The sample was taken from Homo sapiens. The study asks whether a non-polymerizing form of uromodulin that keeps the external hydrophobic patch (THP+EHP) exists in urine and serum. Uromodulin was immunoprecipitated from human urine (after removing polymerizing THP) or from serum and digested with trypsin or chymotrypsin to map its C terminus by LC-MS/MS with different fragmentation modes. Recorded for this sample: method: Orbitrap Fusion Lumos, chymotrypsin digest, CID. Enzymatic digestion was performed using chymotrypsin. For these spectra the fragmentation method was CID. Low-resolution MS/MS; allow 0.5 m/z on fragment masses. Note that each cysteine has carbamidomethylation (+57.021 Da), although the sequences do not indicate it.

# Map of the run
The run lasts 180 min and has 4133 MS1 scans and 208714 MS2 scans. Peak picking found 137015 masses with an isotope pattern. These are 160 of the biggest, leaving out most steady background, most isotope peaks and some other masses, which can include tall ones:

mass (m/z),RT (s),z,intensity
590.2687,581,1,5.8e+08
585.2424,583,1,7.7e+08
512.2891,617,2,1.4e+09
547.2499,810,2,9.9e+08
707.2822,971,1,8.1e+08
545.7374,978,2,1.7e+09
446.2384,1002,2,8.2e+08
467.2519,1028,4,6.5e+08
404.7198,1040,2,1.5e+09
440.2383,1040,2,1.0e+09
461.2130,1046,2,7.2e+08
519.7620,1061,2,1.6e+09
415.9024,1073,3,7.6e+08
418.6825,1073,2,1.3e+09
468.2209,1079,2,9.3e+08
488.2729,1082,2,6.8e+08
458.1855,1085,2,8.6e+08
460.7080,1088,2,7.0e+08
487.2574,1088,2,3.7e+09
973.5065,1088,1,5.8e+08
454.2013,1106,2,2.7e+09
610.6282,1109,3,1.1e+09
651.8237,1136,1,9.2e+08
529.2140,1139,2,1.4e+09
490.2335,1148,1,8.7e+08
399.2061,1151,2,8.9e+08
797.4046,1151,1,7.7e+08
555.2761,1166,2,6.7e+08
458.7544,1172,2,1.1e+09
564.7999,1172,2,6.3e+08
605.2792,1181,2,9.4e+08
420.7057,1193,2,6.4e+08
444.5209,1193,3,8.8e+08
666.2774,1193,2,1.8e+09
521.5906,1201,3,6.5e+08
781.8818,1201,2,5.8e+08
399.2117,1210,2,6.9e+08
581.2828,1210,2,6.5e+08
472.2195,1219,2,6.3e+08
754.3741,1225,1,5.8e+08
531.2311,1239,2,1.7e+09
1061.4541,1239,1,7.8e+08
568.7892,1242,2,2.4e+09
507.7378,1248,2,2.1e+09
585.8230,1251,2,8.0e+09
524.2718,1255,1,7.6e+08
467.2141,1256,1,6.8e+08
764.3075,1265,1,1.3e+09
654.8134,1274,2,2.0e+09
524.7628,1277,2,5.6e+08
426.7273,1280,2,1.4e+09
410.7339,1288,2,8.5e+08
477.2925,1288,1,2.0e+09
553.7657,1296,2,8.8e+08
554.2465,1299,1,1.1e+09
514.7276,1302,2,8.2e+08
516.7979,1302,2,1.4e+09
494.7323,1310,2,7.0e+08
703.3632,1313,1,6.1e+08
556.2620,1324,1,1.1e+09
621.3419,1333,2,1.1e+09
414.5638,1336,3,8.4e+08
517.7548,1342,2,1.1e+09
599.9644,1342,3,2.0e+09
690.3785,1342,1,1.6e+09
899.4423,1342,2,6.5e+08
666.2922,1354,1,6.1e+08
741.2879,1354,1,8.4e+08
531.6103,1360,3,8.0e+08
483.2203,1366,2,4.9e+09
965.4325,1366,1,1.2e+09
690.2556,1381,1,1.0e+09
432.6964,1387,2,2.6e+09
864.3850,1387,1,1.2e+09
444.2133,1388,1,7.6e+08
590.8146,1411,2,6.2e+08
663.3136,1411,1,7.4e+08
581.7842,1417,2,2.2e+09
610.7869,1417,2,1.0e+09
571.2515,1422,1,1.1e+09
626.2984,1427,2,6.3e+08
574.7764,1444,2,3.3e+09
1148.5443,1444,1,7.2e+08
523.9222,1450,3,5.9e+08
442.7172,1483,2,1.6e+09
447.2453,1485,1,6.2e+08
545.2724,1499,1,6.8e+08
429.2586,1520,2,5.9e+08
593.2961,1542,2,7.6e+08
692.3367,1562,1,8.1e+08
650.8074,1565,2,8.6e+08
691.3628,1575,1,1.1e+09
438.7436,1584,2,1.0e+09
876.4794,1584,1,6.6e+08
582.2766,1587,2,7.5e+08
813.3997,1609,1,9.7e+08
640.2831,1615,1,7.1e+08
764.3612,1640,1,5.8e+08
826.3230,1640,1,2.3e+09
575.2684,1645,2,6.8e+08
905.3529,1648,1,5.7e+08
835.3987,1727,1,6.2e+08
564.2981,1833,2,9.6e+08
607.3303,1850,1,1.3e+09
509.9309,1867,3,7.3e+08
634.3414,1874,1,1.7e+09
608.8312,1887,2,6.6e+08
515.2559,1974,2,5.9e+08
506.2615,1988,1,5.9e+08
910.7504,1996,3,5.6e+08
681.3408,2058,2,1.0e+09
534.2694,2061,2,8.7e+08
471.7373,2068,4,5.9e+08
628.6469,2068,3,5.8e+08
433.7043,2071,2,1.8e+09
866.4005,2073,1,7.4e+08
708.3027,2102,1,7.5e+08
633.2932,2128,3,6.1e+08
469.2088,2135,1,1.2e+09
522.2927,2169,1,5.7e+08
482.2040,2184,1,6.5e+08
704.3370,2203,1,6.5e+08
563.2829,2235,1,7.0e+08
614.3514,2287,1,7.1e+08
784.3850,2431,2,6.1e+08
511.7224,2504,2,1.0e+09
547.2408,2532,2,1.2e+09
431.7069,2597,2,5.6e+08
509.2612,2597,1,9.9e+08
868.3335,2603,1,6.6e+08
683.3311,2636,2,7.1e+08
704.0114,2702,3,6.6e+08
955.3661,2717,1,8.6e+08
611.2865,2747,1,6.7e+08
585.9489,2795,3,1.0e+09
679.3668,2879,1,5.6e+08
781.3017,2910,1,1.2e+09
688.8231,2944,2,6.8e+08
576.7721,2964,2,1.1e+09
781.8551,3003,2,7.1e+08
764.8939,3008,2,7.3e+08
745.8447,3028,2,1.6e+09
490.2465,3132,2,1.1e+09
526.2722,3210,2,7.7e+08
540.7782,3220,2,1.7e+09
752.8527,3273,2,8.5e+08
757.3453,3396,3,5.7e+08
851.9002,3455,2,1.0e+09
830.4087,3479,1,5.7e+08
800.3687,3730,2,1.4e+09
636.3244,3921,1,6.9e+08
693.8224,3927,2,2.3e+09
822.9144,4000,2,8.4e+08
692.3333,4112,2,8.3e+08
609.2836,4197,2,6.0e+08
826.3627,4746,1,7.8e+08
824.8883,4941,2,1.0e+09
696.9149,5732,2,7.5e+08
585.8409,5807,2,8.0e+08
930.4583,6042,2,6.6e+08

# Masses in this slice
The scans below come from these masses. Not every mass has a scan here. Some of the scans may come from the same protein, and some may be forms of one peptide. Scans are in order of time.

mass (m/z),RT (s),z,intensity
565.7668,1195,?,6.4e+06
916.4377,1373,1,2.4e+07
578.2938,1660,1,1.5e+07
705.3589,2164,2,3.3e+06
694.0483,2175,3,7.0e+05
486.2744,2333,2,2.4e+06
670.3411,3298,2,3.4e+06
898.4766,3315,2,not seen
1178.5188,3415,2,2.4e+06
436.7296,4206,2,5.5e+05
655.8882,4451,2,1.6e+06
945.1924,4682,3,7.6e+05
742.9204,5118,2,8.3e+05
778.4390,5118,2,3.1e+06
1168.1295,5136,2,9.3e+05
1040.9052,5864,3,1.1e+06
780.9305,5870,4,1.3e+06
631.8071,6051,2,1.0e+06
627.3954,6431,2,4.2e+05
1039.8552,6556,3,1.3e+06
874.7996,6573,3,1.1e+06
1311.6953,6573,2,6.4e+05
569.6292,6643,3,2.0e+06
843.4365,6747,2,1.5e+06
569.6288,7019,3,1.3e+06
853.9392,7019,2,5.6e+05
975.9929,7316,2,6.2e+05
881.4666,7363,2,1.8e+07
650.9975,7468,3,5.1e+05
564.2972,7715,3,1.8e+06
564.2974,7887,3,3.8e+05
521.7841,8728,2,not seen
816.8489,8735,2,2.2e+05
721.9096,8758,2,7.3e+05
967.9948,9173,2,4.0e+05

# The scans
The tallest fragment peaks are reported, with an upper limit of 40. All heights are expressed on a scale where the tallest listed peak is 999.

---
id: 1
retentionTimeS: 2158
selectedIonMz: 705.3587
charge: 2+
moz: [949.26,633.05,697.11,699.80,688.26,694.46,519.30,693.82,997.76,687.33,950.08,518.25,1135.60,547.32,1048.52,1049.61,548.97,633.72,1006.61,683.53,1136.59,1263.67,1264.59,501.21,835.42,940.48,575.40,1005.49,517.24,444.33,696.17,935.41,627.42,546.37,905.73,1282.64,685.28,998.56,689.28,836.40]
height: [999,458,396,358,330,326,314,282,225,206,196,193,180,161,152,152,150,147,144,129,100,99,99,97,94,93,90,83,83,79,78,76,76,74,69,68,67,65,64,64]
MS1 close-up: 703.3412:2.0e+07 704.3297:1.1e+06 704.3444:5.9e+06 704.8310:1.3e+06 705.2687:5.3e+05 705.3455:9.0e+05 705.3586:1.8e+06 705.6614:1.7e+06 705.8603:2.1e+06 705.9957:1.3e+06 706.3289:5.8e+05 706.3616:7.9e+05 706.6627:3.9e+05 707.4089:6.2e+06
Ions assigned: y7 (835.42), y9 +GI (1005.49), b5 (575.40), b8 +ACE (935.41), b9 +I (1048.52), b10 +S (1135.60), b11 +K (1263.67), b4-H2O (444.33), a5 (547.32), y7 isotope (836.40), b10 isotope (1136.59), b11 isotope (1264.59)
ID: KFEGIACEISKQ
Estimated probability: 99%
Protein: Complement component C9 (C9, P02748)

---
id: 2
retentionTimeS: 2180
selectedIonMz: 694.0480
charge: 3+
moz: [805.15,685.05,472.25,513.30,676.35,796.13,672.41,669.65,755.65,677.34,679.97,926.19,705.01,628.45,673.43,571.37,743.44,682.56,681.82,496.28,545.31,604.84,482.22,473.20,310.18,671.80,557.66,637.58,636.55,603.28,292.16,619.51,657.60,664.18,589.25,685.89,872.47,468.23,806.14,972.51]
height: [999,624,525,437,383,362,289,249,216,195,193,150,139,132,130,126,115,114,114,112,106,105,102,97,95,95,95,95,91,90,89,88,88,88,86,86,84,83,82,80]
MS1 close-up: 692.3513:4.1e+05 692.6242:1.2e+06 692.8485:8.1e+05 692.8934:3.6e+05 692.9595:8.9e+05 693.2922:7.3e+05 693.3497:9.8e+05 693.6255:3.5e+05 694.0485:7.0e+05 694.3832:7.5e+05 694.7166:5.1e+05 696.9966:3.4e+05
Ions assigned: y4 (472.25), y5 +V (571.37), y6 +T (672.41), y7 +A (743.44), y8 +E (872.47), b11++ (604.84), b12++ +E (669.65), b13++ +A (705.01), b14++ +T (755.65), b15++ +V (805.15), b15-H2O++ (796.13), y4 isotope (473.20), y6 isotope (673.43)
ID: KEKLIAPVAEEEATVPNNK
Estimated probability: 90%
Protein: L-lactate dehydrogenase B chain (LDHB, P07195)

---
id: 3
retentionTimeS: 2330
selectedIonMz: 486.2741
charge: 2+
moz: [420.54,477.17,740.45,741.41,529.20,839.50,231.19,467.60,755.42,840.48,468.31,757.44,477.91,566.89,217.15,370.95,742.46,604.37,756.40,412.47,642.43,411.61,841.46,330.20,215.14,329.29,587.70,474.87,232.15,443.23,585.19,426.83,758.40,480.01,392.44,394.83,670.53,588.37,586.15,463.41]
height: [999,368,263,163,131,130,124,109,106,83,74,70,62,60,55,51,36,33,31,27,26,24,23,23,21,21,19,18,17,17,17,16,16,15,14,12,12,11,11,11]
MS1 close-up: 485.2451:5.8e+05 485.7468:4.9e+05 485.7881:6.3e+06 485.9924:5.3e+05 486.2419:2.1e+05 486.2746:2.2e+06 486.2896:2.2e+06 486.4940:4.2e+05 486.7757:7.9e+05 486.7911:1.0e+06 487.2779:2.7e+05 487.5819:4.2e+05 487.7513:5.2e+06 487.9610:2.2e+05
Ions assigned: y2 +PT (217.15), y5 +KAL (529.20), y7 +DI (757.44), b2 +VD (215.14), b4 +DI (443.23), b7 +KAL (755.42), y7-NH3 (740.45), precursor-H2O++ (477.17), y7-NH3 isotope (741.41), b7 isotope (756.40), y7 isotope (758.40)
ID: VDDIKALPT
Estimated probability: 95%
Protein: Complement component C9 (C9, P02748)

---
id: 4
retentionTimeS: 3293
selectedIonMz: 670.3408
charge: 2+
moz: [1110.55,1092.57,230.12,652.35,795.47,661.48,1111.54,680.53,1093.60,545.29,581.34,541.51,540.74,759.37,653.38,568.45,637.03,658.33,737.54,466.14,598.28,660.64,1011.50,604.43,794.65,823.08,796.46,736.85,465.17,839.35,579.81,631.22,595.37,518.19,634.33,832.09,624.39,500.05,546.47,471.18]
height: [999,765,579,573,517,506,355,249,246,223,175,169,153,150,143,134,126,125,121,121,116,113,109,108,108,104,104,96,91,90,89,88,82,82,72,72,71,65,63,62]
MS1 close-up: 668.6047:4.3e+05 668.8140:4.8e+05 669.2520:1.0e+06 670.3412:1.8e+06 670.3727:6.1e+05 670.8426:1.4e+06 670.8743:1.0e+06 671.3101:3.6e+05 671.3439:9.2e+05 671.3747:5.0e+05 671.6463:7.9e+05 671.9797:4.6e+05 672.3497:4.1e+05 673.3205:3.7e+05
Ions assigned: y2 +PN (230.12), y7 (759.37), b6 (581.34), b8 +EE (839.35), b10 +AT (1011.50), b11 +V (1110.55), y9-H2O++ (471.18), b11-H2O (1092.57), precursor-H2O++ (661.48), b11-H2O isotope (1093.60), b11 isotope (1111.54)
ID: IAPVAEEEATVPN
Estimated probability: 85%
Protein: L-lactate dehydrogenase B chain (LDHB, P07195)

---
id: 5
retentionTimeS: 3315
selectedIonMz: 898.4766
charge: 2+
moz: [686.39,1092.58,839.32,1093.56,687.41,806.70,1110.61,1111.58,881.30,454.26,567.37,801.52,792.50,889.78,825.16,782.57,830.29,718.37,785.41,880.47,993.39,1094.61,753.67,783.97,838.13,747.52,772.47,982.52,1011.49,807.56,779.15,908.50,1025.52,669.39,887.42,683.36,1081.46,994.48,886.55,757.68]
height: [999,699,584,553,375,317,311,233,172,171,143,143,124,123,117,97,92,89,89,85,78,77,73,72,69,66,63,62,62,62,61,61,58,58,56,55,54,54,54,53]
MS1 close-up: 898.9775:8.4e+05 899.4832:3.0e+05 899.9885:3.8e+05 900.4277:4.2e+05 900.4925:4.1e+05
Compared with scan 4, the neutral mass is about 456.27 Da heavier. Recurring here: scan 4's b8, b10 and b11. Moved by the same mass: that scan's y2 to 686.39 (y6 here).
Ions assigned: y6 (686.39), y7 +V (785.41), y8 +T (886.55), y15++ (806.70), b8 (839.32), b10 +AT (1011.49), b11 +V (1110.61), b15++ (782.57), y6-NH3 (669.39), b10-H2O (993.39), b11-H2O (1092.58), precursor-H2O++ (889.78), y6 isotope (687.41), b10-H2O isotope (994.48), b11-H2O isotope (1093.56), b11 isotope (1111.58)
ID: IAPVAEEEATVPNNKIT
Estimated probability: 90%
Protein: L-lactate dehydrogenase B chain (LDHB, P07195)

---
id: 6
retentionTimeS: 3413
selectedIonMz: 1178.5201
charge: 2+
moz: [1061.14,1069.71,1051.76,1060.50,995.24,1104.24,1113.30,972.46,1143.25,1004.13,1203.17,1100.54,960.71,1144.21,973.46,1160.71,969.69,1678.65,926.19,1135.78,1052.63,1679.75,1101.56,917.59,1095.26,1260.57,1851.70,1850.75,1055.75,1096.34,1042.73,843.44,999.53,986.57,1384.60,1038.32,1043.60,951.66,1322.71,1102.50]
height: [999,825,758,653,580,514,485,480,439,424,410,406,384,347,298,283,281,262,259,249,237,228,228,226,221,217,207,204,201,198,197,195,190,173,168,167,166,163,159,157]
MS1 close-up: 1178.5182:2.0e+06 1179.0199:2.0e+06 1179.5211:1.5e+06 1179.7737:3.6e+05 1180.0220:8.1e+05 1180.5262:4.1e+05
Ions assigned: y12 (1384.60), b8 (843.44), b9 +E (972.46), b10 +Q (1100.54), b11 +C (1260.57), b14 +CEE (1678.65), b16 +TA (1850.75), b17++ +S (969.69), b19++ +SI (1069.71), b20++ +S (1113.30), b9 isotope (973.46), b10 isotope (1101.56), b14 isotope (1679.75), b16 isotope (1851.70)
ID: TPTETNKAEQCCEETASSISL
Estimated probability: 90%
Protein: Complement component C9 (C9, P02748)

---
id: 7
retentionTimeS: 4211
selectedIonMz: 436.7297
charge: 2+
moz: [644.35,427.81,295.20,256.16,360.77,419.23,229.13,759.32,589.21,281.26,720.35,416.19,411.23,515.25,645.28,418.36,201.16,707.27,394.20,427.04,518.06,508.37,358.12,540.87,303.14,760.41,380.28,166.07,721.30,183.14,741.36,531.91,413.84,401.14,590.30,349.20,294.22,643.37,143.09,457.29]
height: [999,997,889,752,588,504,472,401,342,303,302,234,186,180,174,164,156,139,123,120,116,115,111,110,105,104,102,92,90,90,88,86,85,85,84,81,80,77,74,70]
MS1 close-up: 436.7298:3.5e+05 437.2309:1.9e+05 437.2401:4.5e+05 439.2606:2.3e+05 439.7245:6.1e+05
Ions assigned: y1 +F (166.07), y2 +H (303.14), y3 +L (416.19), y4 +V (515.25), y5 +E (644.35), y6 +D (759.32), y6++ (380.28), b2 +ID (229.13), b3 +E (358.12), b4 +V (457.29), b6 +LH (707.27), y6-H2O (741.36), a2 (201.16), precursor-H2O++ (427.81), y5 isotope (645.28), y6 isotope (760.41)
ID: IDEVLHF
Estimated probability: 98%
Protein: Serpin B12 (SERPINB12, Q96P63)

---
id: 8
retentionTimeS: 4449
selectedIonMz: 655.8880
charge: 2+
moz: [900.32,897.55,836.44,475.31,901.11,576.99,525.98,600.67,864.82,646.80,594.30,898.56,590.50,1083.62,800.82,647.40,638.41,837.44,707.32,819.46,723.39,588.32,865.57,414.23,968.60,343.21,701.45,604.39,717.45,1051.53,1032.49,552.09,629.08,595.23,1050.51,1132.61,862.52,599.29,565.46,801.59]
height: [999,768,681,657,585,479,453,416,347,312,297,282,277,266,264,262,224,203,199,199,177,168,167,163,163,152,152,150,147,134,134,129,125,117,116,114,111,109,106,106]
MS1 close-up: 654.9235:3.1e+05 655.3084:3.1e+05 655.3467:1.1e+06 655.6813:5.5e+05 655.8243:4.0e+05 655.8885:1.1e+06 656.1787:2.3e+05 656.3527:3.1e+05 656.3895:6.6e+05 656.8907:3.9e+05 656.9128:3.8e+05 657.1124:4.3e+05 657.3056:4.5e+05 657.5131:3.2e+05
Ions assigned: y4 (475.31), y5 +I (588.32), y6 +L (701.45), y8 +PV (897.55), y9 +A (968.60), y10 +D (1083.62), y11++ +N (599.29), b3 +IND (343.21), b4 +A (414.23), b7 +PVL (723.39), b8 +I (836.44), b10 +SQ (1051.53), b8-NH3 (819.46), b11++ or y11-H2O++ (590.50), precursor-H2O++ (646.80), b8 isotope (837.44), y8 isotope (898.56)
ID: INDAPVLISQKL
Estimated probability: 99%
Protein: Complement component C9 (C9, P02748)

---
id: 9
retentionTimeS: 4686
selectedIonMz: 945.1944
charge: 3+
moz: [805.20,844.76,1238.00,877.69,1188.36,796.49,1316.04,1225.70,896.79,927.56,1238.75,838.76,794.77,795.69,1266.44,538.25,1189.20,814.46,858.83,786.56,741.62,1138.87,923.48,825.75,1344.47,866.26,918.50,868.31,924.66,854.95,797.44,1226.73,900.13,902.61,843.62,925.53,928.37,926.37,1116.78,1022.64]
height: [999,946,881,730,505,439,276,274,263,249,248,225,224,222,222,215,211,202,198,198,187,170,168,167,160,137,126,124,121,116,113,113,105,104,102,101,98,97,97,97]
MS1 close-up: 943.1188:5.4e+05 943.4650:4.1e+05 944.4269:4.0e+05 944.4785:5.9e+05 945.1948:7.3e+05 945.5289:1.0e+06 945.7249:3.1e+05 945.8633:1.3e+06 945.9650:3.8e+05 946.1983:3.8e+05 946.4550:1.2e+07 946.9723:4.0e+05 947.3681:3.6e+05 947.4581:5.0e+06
Ions assigned: y12 (1225.70), b15++ (805.20), b21++ (1138.87), b22++ +V (1188.36), b23++ +V (1238.00), b23+++ (825.75), b24++ +G (1266.44), b25++ +V (1316.04), b19-H2O++ (1022.64), b24+++ or b16-H2O++ (844.76), b25+++ or y17++ (877.69), b26+++ or y26-H2O+++ (896.79), b26++ or y26-H2O++ (1344.47), y12 isotope (1226.73)
ID: KEKLIAPVAEEEATVPNNKITVVGVGQ
Estimated probability: 90%
Protein: L-lactate dehydrogenase B chain (LDHB, P07195)

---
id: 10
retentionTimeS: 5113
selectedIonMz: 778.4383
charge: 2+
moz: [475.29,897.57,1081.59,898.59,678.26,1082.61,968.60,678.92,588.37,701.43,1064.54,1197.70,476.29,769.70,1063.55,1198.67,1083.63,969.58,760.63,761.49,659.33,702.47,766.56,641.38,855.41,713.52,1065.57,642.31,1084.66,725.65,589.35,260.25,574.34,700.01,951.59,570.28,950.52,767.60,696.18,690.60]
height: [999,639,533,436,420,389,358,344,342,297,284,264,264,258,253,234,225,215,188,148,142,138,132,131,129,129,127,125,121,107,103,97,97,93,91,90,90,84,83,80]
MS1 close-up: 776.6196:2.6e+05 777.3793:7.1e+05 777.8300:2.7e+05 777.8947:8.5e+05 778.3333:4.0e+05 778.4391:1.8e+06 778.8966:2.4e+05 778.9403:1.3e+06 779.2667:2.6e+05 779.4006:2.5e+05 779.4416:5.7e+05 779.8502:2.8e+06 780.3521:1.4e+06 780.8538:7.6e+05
Against scan 8, this peptide measures about 245.10 Da heavier. Shared peaks include that scan's y4, y5, y6, y8, y9 and y10. Moved by the same mass: scan 8's b4 to 659.33 (b7 here), b8 to 1081.59 (b11 here).
Ions assigned: y2 +KL (260.25), y4 +SQ (475.29), y5 +I (588.37), y6 +L (701.43), y8 +PV (897.57), y9 +A (968.60), y10 +D (1083.63), y11 +N (1197.70), b7 (659.33), b9 +PV (855.41), b11 +LI (1081.59), y9-NH3 (951.59), b6-H2O (570.28), b7-H2O (641.38), b10-H2O (950.52), b11-H2O (1063.55), b11-NH3 (1064.54), precursor-H2O++ (769.70), y4 isotope (476.29), y5 isotope (589.35), y6 isotope (702.47), y8 isotope (898.59), y9 isotope (969.58), b11-NH3 isotope (1065.57), b11 isotope (1082.61), y10 isotope (1084.66), y11 isotope (1198.67)
ID: ASSINDAPVLISQKL
Estimated probability: 99%
Protein: Complement component C9 (C9, P02748)

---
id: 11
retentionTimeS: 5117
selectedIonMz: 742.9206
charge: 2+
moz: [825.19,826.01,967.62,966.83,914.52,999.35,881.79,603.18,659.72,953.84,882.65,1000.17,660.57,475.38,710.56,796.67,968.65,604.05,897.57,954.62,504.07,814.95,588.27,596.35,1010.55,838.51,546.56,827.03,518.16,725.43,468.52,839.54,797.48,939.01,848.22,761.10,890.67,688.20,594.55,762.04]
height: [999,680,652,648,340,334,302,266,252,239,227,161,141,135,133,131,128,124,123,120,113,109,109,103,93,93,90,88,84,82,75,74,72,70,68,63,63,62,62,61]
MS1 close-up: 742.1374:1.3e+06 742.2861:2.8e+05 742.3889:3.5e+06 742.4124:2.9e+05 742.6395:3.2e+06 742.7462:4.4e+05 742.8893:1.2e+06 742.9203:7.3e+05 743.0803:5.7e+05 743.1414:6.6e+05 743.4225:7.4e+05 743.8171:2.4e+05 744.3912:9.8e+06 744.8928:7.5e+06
Ions assigned: y4 (475.38), y8 (897.57), y9 +A (968.65), b6 (588.27), b10 (1010.55)
ID: SSINDAPVLISQKL
Estimated probability: 40%
Protein: Complement component C9 (C9, P02748), if the peptide is right

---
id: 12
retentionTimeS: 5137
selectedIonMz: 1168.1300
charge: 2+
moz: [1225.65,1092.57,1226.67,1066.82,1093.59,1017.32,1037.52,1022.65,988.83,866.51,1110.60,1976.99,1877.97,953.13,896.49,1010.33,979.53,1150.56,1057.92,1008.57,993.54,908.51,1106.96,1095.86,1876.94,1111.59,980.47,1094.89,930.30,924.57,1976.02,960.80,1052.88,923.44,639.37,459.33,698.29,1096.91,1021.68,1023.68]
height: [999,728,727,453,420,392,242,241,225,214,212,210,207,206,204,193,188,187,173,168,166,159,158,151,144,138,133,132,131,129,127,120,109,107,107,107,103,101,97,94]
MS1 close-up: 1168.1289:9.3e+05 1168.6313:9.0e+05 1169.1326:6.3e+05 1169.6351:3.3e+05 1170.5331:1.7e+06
Compared with scan 9, this peptide measures about 498.32 Da lighter. Shared peaks include scan 9's y12. Shifted by that mass, divided by the ion's charge: that scan's b23++ to 988.83 (b19++ here), b24++ to 1017.32 (b20++ here), b25++ to 1066.82 (b21++ here).
Ions assigned: y5 (459.33), y12 (1225.65), b11 (1110.60), b18 (1876.94), b19 +V (1976.02), b19++ (988.83), b20++ +G (1017.32), b21++ +V (1066.82), b10-H2O (993.54), b11-H2O (1092.57), b11-H2O isotope (1093.59), b11 isotope (1111.59), y12 isotope (1226.67), b18 isotope (1877.97)
ID: IAPVAEEEATVPNNKITVVGVGQ
Estimated probability: 90%
Protein: L-lactate dehydrogenase B chain (LDHB, P07195)

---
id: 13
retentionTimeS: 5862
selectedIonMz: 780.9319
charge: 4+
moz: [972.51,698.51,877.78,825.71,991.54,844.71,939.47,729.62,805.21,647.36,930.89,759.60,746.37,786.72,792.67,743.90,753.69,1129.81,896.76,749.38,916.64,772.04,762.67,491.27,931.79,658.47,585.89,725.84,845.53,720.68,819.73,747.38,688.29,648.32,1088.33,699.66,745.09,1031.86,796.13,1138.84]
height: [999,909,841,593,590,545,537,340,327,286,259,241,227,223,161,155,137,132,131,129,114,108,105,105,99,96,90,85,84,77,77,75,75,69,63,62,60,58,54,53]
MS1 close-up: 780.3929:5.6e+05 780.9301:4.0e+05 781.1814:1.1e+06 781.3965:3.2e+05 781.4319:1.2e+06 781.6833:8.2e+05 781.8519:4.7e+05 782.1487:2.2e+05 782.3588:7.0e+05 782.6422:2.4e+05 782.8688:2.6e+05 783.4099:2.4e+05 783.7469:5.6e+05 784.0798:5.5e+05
Against scan 9, this peptide measures about 287.14 Da heavier. Shared peaks include scan 9's b15++, b21++ and b23+++.
Ions assigned: y5 (491.27), y7 +GV (647.36), y8 +V (746.37), b15++ (805.21), b19++ (1031.86), b19+++ (688.29), b20++ +I (1088.33), b20+++ (725.84), b21++ +T (1138.84), b21+++ (759.60), b22+++ +V (792.67), b23+++ +V (825.71), b25+++ +GV (877.78), b26+++ +G (896.76), b27+++ +Q (939.47), b28+++ +V (972.51), b29+++ +G (991.54), b15-H2O++ (796.13), b21-H2O++ (1129.81), b24+++ or b16-H2O++ (844.71), y7 isotope (648.32), y8 isotope (747.38)
ID: KEKLIAPVAEEEATVPNNKITVVGVGQVGM
Estimated probability: 90%
Protein: L-lactate dehydrogenase B chain (LDHB, P07195)

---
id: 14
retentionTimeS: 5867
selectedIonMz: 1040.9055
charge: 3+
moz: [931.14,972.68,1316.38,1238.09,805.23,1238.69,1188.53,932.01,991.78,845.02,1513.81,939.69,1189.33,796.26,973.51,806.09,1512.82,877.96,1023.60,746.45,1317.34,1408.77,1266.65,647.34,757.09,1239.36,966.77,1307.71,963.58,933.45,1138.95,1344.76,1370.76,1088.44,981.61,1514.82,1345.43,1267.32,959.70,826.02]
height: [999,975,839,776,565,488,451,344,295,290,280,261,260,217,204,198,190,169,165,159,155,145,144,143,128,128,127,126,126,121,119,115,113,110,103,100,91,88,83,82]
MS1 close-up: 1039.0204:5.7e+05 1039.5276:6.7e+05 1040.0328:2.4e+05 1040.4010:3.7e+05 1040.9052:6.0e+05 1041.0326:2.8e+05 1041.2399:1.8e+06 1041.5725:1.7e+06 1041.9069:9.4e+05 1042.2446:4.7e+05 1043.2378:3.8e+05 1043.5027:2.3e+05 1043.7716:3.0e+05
The same neutral mass as scan 13, in a different charge state and at about the same time. Shared peaks include scan 13's b15++, b20++, b21++, b28+++, y7 and y8.
Ions assigned: y7 (647.34), y8 +V (746.45), y15 (1512.82), y15++ (757.09), b13 (1408.77), b15++ +TV (805.23), b20++ (1088.44), b21++ +T (1138.95), b22++ +V (1188.53), b23++ +V (1238.09), b24++ +G (1266.65), b28+++ (972.68)
ID: KEKLIAPVAEEEATVPNNKITVVGVGQVGM
Estimated probability: 90%
Protein: L-lactate dehydrogenase B chain (LDHB, P07195)

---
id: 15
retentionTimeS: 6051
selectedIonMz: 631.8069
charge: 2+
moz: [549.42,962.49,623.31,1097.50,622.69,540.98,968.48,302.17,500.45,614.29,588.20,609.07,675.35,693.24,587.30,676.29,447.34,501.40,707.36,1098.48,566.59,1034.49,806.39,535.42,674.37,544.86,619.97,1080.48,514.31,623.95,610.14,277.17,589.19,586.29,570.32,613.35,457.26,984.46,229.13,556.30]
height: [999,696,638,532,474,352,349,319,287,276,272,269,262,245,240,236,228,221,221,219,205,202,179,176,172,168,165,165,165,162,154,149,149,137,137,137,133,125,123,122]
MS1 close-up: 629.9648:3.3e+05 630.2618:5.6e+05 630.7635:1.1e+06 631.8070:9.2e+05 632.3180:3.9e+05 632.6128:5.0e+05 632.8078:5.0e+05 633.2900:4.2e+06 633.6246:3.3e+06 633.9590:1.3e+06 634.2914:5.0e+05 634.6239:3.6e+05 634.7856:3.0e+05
Relative to scan 7, the neutral mass is about 390.15 Da heavier. The peaks in common include that scan's b2, b4 and b6. Moved by the same mass: scan 7's y1 to 556.30 (y4 here), y2 to 693.24 (y5 here), y3 to 806.39 (y6 here), y5 to 1034.49 (y8 here).
Ions assigned: y4 (556.30), y5 +H (693.24), y6 +L (806.39), y8 +EV (1034.49), b2 +ID (229.13), b4 +EV (457.26), b5 +L (570.32), b6 +H (707.36), b8 +FN (968.48), b9 +E (1097.50), b9++ (549.42), y2-H2O (277.17), b9-NH3 (1080.48), precursor-H2O++ (622.69), b9 isotope (1098.48)
ID: IDEVLHFNEF
Estimated probability: 99%
Protein: Serpin B12 (SERPINB12, Q96P63)

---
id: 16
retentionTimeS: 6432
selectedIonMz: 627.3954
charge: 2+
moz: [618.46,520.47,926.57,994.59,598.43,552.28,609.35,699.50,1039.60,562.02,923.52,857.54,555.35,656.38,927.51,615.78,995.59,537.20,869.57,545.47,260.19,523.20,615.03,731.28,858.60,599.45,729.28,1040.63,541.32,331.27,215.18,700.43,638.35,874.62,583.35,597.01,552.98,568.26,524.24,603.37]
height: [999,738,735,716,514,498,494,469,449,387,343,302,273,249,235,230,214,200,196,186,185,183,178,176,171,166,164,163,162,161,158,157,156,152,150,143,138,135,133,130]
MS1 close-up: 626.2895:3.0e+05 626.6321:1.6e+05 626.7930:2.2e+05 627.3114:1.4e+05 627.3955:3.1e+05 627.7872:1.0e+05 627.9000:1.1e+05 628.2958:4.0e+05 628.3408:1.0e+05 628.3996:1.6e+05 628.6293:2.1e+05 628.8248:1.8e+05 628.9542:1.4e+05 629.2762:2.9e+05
Ions assigned: y2 +KL (260.19), y3 +A (331.27), y5 +PI (541.32), y6 +G (598.43), y7 +T (699.50), y9 +GI (869.57), y10 +G (926.57), y11 +I (1039.60), y11++ (520.47), b2 +TL (215.18), b6 (555.35), b7 +T (656.38), b10 +GPI (923.52), b11 +A (994.59), b12++ +K (562.02), b7-H2O (638.35), precursor-H2O++ (618.46), y6 isotope (599.45), y7 isotope (700.43), y10 isotope (927.51), b11 isotope (995.59), y11 isotope (1040.63)
ID: TLIGGITGPIAKL
Estimated probability: 99%
Protein: Protein S100-A16 (S100A16, Q96FQ6)

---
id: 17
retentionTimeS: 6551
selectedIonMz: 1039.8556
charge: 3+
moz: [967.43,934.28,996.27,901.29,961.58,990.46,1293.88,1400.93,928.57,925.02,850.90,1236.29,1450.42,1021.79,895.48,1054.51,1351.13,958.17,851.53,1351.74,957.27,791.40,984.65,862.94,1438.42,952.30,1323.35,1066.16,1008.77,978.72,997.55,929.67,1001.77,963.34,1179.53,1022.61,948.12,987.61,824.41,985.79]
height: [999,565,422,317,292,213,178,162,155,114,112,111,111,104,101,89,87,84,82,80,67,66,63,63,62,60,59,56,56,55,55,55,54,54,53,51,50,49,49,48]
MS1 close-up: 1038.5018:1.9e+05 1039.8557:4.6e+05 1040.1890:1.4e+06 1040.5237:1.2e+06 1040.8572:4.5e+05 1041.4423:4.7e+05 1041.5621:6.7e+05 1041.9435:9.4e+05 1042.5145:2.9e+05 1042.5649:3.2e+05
Ions assigned: y9 (987.61), y24++ (1323.35), y26++ +DD (1438.42), b15++ (850.90), b17++ +IT (958.17), b19++ +SE (1066.16), b21++ +NL (1179.53), b22++ +I (1236.29), b23++ +D (1293.88), b24++ +D (1351.13), b24+++ (901.29), b25++ +V (1400.93), b25+++ (934.28), b26++ +V (1450.42), b26+++ (967.43), b27+++ +S (996.27)
ID: NKDDCVKRGEGRAVN[+0.9840]ITSENLIDDVVSL
Estimated probability: 65%
Could also be: N[+0.9840]KDDCVKRGEGRAVNITSENLIDDVVSL (10%); NKDDCVKRGEGRAVNITSEN[+0.9840]LIDDVVSL (10%)
These differ only in where the modification sits.
Protein: Complement component C9 (C9, P02748)

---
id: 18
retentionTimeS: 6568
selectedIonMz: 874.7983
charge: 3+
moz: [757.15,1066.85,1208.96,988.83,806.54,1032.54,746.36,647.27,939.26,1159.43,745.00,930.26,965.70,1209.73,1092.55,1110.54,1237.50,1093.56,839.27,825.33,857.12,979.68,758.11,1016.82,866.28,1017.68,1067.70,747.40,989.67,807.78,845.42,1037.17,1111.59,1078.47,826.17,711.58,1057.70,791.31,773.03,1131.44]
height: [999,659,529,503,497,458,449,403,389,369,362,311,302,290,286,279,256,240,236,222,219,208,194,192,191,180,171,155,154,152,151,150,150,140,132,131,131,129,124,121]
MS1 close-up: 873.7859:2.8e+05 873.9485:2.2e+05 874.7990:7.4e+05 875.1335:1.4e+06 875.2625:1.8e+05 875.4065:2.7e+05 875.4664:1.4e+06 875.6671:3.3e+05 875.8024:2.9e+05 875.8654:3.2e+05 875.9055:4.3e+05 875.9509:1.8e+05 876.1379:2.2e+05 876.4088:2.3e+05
Compared with scan 12, the neutral mass is about 287.13 Da heavier. Shared peaks include scan 12's b11, b19++ and b21++. Shifted by that mass: that scan's y5 to 746.36 (y8 here).
Ions assigned: y7 (647.27), y8 +V (746.36), y9 +V (845.42), y15++ (757.15), y16++ +V (806.54), y17++ +T (857.12), b11 (1110.54), b18++ (939.26), b19++ +V (988.83), b21++ +GV (1066.85), b23++ +GQ (1159.43), b24++ +V (1208.96), b25++ +G (1237.50), b11-H2O (1092.55), b19-H2O++ (979.68), b21-H2O++ (1057.70), b8 or b16++ (839.27), y8 isotope (747.40), b11-H2O isotope (1093.56), b11 isotope (1111.59)
ID: IAPVAEEEATVPNNKITVVGVGQVGM
Estimated probability: 90%
Protein: L-lactate dehydrogenase B chain (LDHB, P07195)

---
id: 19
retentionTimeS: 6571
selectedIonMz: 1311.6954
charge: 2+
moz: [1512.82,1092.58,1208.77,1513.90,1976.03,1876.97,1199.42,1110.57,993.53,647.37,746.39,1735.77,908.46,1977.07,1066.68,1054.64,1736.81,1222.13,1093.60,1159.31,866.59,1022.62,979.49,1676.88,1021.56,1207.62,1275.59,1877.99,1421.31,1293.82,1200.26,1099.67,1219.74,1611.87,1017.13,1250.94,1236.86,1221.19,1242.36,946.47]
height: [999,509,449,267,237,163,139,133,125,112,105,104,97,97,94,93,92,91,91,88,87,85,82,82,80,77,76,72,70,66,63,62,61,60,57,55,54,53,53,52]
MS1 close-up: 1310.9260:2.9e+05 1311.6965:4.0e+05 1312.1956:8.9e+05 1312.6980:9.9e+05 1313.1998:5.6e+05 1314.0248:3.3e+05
The same neutral mass as scan 18, in a different charge state and at about the same time. The peaks in common include that scan's b11, b21++, b23++, b24++, y7 and y8.
Ions assigned: y7 (647.37), y8 +V (746.39), y10 +TV (946.47), y15 (1512.82), y16 +V (1611.87), y20++ (1021.56), y24++ (1219.74), b11 (1110.57), b12 +P (1207.62), b16 (1676.88), b18 +TV (1876.97), b19 +V (1976.03), b20++ +G (1017.13), b21++ +V (1066.68), b23++ +GQ (1159.31), b24++ +V (1208.77), b10-H2O (993.53), b11-H2O (1092.58), b19-H2O++ (979.49), b11-H2O isotope (1093.60), y15 isotope (1513.90), b18 isotope (1877.99), b19 isotope (1977.07)
ID: IAPVAEEEATVPNNKITVVGVGQVGM
Estimated probability: 99%
Protein: L-lactate dehydrogenase B chain (LDHB, P07195)

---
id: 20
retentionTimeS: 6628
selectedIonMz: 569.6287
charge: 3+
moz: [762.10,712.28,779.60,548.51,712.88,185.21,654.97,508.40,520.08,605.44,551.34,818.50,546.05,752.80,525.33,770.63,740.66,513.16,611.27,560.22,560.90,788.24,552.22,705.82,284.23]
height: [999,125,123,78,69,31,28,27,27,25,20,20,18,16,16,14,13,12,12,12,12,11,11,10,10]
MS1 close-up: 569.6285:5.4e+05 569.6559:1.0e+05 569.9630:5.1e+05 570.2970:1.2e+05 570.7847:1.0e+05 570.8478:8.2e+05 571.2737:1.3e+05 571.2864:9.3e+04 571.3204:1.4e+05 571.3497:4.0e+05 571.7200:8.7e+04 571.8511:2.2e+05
Ions assigned: y10++ (605.44), y11++ +V (654.97), y12++ +D (712.28), y13++ +V (762.10), y13+++ (508.40), b2 +AL (185.21), b14++ (779.60), b14+++ (520.08)
ID: ALVDVIEDKLKGEM[+15.9949]M
Estimated probability: 45%
Could also be: ALVDVLEDKLKGEM[+15.9949]M (45%); ALVDVIEDKLKGEMM[+15.9949] (5%)
Protein: L-lactate dehydrogenase B chain (LDHB, P07195) (or a close relative)

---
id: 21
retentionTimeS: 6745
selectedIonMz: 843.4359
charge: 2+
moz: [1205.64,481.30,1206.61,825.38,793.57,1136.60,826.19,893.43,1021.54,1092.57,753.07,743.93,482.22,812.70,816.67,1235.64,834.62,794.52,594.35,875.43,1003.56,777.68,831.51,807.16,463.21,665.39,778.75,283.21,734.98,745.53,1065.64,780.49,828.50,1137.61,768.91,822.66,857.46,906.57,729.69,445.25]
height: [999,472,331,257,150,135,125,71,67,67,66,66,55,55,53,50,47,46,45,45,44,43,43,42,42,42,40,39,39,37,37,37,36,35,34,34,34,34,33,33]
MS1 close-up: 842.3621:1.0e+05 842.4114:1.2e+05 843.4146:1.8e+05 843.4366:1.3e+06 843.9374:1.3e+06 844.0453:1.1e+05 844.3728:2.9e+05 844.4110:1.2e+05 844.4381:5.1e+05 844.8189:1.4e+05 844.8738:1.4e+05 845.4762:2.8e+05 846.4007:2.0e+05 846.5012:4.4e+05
Ions assigned: y2 +TY (283.21), y4 +PT (481.30), y5 +L (594.35), y7 +KA (793.57), y8 +I (906.57), y10 +DD (1136.60), y11 +V (1235.64), b7 (780.49), b8 +I (893.43), b10 +KA (1092.57), b11 +L (1205.64), y4-H2O (463.21), b8-H2O (875.43), precursor-H2O++ (834.62), y4 isotope (482.22), y7 isotope (794.52), y10 isotope (1137.61), b11 isotope (1206.61)
ID: TTTFVDDIKALPTTY
Estimated probability: 99%
Protein: Complement component C9 (C9, P02748)

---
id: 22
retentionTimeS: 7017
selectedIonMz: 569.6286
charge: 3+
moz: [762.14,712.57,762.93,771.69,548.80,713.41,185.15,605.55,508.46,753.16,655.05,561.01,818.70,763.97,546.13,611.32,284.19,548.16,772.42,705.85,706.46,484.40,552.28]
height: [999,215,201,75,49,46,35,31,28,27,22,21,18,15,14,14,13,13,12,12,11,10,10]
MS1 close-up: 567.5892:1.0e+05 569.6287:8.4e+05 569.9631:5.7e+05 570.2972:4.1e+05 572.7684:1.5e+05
Ions assigned: y10++ (605.55), y11++ +V (655.05), y12++ +D (712.57), y13++ +V (762.14), y13+++ (508.46), b2 +AL (185.15), b14++ (771.69)
ID: ALVDVIEDKLKGEMM[+15.9949]
Estimated probability: 45%
Could also be: ALVDVLEDKLKGEMM[+15.9949] (45%); ALVDVIEDKLKGEM[+15.9949]M (10%)
Protein: L-lactate dehydrogenase B chain (LDHB, P07195) (or a close relative)

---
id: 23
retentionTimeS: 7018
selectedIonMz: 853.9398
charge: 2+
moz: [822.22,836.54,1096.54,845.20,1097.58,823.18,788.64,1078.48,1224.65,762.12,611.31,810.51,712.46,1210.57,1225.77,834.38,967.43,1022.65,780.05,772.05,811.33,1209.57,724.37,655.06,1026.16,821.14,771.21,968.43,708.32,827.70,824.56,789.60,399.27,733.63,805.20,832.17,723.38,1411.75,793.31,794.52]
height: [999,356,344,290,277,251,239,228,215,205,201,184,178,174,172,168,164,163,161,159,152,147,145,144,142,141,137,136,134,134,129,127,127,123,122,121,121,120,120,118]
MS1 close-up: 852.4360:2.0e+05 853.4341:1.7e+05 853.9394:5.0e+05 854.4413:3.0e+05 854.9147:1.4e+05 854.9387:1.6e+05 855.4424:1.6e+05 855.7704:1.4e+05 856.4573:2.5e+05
Ions assigned: y6 (724.37), y8 +DK (967.43), y9 +E (1096.54), y10 +I (1209.57), y11++ +V (655.06), y13++ +VD (762.12), b4 (399.27), b11 (1224.65), y7-H2O (834.38), b6 or y5 (611.31), y12++ or a7 (712.46), y9-H2O or b10-H2O (1078.48), precursor-H2O++ (845.20), y9 isotope (1097.58), b11 isotope (1225.77)
ID: ALVDVIEDKLKGEMM[+15.9949]
Estimated probability: 70%
Could also be: ALVDVIEDKLKGEM[+15.9949]M (15%); ALVDVLEDKLKGEM[+15.9949]M (15%)
Protein: L-lactate dehydrogenase B chain (LDHB, P07195) (or a close relative)

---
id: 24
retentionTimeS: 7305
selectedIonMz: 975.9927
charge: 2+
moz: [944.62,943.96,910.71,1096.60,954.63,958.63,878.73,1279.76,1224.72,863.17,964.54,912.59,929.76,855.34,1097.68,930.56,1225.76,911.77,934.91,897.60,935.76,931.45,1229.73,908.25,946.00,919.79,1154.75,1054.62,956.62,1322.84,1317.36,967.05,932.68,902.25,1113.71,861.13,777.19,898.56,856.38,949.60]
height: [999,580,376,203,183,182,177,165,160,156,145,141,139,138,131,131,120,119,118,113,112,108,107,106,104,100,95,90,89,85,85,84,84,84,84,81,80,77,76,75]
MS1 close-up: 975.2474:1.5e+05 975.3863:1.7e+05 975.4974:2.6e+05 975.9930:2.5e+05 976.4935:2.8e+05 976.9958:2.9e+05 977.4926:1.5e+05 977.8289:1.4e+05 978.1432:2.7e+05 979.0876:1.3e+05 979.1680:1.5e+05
Ions assigned: y7 (855.34), b11 (1224.72), b16++ (910.71), b10 or y9 (1096.60), precursor-H2O++ (967.05), y7 isotope (856.38), b11 isotope (1225.76)
ID: ALVDVLEDKLKGEM[+15.9949]M[+15.9949]DL
Estimated probability: 65%
Could also be: ALVDVIEDKLKGEM[+15.9949]M[+15.9949]DL (25%)
Mass alone cannot separate the I and L versions.
Protein: L-lactate dehydrogenase B chain (LDHB, P07195) (or a close relative)

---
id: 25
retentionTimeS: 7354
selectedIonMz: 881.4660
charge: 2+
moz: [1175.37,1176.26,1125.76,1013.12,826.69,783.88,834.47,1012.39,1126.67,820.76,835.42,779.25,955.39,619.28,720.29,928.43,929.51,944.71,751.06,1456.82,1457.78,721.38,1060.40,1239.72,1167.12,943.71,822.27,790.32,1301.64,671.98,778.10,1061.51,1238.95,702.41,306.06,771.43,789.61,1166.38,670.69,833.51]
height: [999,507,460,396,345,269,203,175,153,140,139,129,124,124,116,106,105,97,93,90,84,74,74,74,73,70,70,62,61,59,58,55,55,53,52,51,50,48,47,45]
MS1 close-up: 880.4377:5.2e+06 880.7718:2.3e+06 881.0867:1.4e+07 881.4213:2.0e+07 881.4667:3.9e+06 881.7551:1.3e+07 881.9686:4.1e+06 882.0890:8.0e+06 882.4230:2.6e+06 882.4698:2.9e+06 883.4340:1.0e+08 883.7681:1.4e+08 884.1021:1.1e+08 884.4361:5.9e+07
Ions assigned: y2 +TW (306.06), y6 (702.41), y8 +PE (928.43), b6 (721.38), b7 +L (834.47), b13 (1456.82), b11-NH3 (1239.72), b7 isotope (835.42), b13 isotope (1457.78)
ID: CLVKGYLPEPVTVTW
Estimated probability: 90%

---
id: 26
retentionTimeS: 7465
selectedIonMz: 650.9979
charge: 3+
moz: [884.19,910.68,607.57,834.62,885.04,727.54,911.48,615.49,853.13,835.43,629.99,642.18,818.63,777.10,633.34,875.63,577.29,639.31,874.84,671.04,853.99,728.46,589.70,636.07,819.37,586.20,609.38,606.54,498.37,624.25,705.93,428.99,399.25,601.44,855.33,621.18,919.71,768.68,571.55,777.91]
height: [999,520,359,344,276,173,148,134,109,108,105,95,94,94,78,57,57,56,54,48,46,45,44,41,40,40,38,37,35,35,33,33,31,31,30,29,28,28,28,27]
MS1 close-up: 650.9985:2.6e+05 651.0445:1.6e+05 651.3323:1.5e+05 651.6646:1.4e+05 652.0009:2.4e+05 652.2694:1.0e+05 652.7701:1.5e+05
Ions assigned: y11++ (671.04), y12++ +L (727.54), y13++ +V (777.10), y14++ +D (834.62), y15++ +V (884.19), b4 (399.25), b5 +V (498.37), b13++ (705.93), b15++ +M[+15.9949]M[+15.9949] (853.13), b16++ +D (910.68), b16+++ (607.57)
ID: ALVDVLEDKLKGEM[+15.9949]M[+15.9949]DL
Estimated probability: 70%
Could also be: ALVDVIEDKLKGEM[+15.9949]M[+15.9949]DL (30%)
Mass alone cannot separate the I and L versions.
Protein: L-lactate dehydrogenase B chain (LDHB, P07195) (or a close relative)

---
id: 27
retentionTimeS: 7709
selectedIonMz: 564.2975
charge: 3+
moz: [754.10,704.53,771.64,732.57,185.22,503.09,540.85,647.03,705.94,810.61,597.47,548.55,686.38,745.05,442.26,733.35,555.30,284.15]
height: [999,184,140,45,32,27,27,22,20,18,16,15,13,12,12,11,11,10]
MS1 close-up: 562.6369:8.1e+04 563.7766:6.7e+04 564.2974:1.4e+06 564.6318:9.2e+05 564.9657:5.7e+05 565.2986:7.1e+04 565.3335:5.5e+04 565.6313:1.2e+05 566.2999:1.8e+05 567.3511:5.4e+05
Ions assigned: y11++ (647.03), y12++ +D (704.53), y13++ +V (754.10), y13+++ (503.09), b2 +AL (185.22), b13++ (705.94), b14++ +M (771.64)
ID: ALVDVIEDKLKGEMM
Estimated probability: 50%
Could also be: ALVDVLEDKLKGEMM (50%)
Mass alone cannot separate the I and L versions.
Protein: L-lactate dehydrogenase B chain (LDHB, P07195) (or a close relative)

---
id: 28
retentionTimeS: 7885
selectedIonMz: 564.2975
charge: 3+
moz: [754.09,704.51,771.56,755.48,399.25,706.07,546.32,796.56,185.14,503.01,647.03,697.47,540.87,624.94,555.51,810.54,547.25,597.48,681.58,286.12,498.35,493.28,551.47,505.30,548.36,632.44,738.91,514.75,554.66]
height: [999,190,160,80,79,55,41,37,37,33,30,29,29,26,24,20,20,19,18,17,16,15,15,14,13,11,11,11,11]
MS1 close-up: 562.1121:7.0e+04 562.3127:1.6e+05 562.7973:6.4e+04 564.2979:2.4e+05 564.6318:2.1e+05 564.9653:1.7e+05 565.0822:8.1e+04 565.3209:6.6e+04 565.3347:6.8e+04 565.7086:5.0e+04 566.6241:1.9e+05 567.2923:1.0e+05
Ions assigned: y11++ (647.03), y12++ +D (704.51), y13++ +V (754.09), y13+++ (503.01), y14++ +L (810.54), b2 +AL (185.14), b4 +VD (399.25), b13++ (706.07), b14++ +M (771.56)
ID: ALVDVIEDKLKGEMM
Estimated probability: 50%
Could also be: ALVDVLEDKLKGEMM (50%)
Mass alone cannot separate the I and L versions.
Protein: L-lactate dehydrogenase B chain (LDHB, P07195) (or a close relative)

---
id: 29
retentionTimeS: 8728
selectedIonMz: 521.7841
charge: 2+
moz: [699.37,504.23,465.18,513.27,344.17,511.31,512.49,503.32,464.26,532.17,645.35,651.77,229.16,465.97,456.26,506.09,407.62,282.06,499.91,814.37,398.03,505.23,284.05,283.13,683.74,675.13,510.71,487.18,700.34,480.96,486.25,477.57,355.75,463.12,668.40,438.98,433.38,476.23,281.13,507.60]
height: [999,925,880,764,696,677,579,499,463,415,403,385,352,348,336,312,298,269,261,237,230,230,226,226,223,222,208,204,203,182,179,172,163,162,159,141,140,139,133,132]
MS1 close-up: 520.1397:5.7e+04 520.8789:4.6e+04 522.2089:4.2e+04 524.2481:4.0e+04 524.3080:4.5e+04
Ions assigned: y2 +PL (229.16), y3 +D (344.17), y5 +GM (532.17), y6 +L (645.35), b5 (511.31), b7 +GM (699.37), b8 +D (814.37), b7 isotope (700.34)
ID: GINILGMDPL
Estimated probability: 90%
Protein: Complement component C9 (C9, P02748)

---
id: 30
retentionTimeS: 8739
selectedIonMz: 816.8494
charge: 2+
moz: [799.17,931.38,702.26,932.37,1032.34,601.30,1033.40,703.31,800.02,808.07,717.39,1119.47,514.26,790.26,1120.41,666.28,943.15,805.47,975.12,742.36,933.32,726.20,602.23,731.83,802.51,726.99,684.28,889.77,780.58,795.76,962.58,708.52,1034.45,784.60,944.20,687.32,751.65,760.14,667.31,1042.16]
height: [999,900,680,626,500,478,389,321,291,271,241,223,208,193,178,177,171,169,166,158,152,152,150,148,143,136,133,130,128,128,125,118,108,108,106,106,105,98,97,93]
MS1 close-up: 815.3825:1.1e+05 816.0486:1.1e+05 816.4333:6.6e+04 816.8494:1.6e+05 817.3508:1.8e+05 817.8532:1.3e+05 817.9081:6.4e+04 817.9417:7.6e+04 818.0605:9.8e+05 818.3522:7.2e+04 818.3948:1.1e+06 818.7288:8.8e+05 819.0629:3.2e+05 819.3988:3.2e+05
Ions assigned: y5 (687.32), y7 +PF (931.38), y8 +T (1032.34), y9 +S (1119.47), b5 (514.26), b6 +S (601.30), b7 +T (702.26), b7-H2O (684.28), precursor-H2O++ (808.07), b6 isotope (602.23), b7 isotope (703.31), y7 isotope (932.37), y8 isotope (1033.40), y9 isotope (1120.41)
ID: GMDPLSTPFDNEFY
Estimated probability: 90%
Protein: Complement component C9 (C9, P02748)

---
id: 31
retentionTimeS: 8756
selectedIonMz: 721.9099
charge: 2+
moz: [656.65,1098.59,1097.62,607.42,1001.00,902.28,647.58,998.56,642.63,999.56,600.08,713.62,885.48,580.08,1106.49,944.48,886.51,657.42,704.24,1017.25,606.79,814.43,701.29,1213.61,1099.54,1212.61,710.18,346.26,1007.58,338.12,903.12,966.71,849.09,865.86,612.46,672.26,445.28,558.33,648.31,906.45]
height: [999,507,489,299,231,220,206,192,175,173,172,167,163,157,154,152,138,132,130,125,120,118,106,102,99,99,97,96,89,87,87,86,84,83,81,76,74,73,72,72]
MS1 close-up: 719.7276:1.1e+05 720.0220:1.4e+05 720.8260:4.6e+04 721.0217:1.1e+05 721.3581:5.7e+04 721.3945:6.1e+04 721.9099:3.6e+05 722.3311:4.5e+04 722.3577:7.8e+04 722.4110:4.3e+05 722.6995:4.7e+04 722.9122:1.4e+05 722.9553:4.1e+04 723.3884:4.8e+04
Ions assigned: y3 +DVL (346.26), y4 +V (445.28), y5 +L (558.33), b7 (701.29), b8 +L (814.43), b9 +A (885.48), b10 +L (998.56), b11 +V (1097.62), b12 +D (1212.61), b12++ (606.79), b13++ +V (656.65)
ID: GKSLADELALVDVL
Estimated probability: 99%
Protein: L-lactate dehydrogenase B chain (LDHB, P07195)

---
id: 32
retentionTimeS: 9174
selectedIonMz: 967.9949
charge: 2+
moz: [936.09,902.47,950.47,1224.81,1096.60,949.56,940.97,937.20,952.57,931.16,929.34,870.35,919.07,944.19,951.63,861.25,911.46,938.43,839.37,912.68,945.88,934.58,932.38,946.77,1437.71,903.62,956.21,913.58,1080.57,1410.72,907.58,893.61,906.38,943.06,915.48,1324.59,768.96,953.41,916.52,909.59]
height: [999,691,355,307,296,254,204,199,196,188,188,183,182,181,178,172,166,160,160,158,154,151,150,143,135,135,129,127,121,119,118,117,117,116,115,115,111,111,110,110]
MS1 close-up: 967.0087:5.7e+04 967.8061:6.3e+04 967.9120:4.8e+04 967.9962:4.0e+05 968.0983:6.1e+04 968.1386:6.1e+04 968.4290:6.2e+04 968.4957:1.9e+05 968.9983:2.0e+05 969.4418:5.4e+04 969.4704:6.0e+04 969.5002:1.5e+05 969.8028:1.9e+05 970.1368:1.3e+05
Ions assigned: y7 (839.37), y8 +L (952.57), y9 +K (1080.57), y11 +ED (1324.59), y12 +L (1437.71), y13++ +V (768.96), b10 (1096.60), b11 +K (1224.81), b13 +GE (1410.72), b16++ +MM[+15.9949]D (902.47), y8 isotope (953.41)
ID: ALVDVLEDKLKGEMM[+15.9949]DL
Estimated probability: 40%
Could also be: ALVDVLEDKLKGEM[+15.9949]MDL (40%); ALVDVIEDKLKGEMM[+15.9949]DL (15%)
Protein: L-lactate dehydrogenase B chain (LDHB, P07195) (or a close relative)

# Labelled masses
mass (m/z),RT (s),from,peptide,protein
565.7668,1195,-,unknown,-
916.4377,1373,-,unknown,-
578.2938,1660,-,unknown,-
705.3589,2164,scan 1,KFEGIACEISKQ,C9
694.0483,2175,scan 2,KEKLIAPVAEEEATVPNNK,LDHB
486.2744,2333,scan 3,VDDIKALPT,C9
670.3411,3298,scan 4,IAPVAEEEATVPN,LDHB
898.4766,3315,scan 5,IAPVAEEEATVPNNKIT,LDHB
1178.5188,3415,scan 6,TPTETNKAEQCCEETASSISL,C9
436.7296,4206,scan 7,IDEVLHF,SERPINB12
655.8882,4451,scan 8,INDAPVLISQKL,C9
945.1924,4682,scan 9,KEKLIAPVAEEEATVPNNKITVVGVGQ,LDHB
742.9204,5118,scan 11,SSINDAPVLISQKL (only a guess),"C9, if the peptide is right"
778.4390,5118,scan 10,ASSINDAPVLISQKL,C9
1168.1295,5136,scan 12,IAPVAEEEATVPNNKITVVGVGQ,LDHB
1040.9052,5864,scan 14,KEKLIAPVAEEEATVPNNKITVVGVGQVGM,LDHB
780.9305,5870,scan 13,KEKLIAPVAEEEATVPNNKITVVGVGQVGM,LDHB
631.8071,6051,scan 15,IDEVLHFNEF,SERPINB12
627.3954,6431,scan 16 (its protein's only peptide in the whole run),TLIGGITGPIAKL,S100A16 (rests on one peptide)
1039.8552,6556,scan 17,NKDDCVKRGEGRAVN[+0.9840]ITSENLIDDVVSL (site uncertain),C9
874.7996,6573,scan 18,IAPVAEEEATVPNNKITVVGVGQVGM,LDHB
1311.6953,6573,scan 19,IAPVAEEEATVPNNKITVVGVGQVGM,LDHB
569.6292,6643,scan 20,ALVDVIEDKLKGEM[+15.9949]M (site uncertain),LDHB (or a close relative)
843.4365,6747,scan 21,TTTFVDDIKALPTTY,C9
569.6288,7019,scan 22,ALVDVIEDKLKGEMM[+15.9949] (site uncertain),LDHB (or a close relative)
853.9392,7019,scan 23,ALVDVIEDKLKGEMM[+15.9949] (site uncertain),LDHB (or a close relative)
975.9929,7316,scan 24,ALVDVLEDKLKGEM[+15.9949]M[+15.9949]DL (I or L uncertain),LDHB (or a close relative)
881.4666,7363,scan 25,CLVKGYLPEPVTVTW,-
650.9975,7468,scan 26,ALVDVLEDKLKGEM[+15.9949]M[+15.9949]DL (I or L uncertain),LDHB (or a close relative)
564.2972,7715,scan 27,ALVDVIEDKLKGEMM (I or L uncertain),LDHB (or a close relative)
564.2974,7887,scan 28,ALVDVIEDKLKGEMM (I or L uncertain),LDHB (or a close relative)
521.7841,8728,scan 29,GINILGMDPL,C9
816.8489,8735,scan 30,GMDPLSTPFDNEFY,C9
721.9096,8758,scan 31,GKSLADELALVDVL,LDHB
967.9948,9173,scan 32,ALVDVLEDKLKGEMM[+15.9949]DL (site uncertain),LDHB (or a close relative)

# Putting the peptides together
- Scans 1, 3, 6, 8, 10, 17, 21, 29 and 30: 9 peptides of Complement component C9 (C9, P02748). These scans cover residues 159-177, 244-264, 316-330, 401-428, 459-473 and 533-544 of its 559 residues. Scan 11 may belong here too.
- Scans 2, 4, 5, 9, 12, 13, 14, 18, 19, 20, 22, 23, 24, 26, 27, 28, 31 and 32: 10 peptides of L-lactate dehydrogenase B chain (LDHB, P07195). These scans cover residues 5-34 and 42-66 of its 334 residues. 2 of the peptides could also come from a close relative.
- Scans 7 and 15: 2 peptides of Serpin B12 (SERPINB12, Q96P63). These scans cover residues 54-63 of its 405 residues.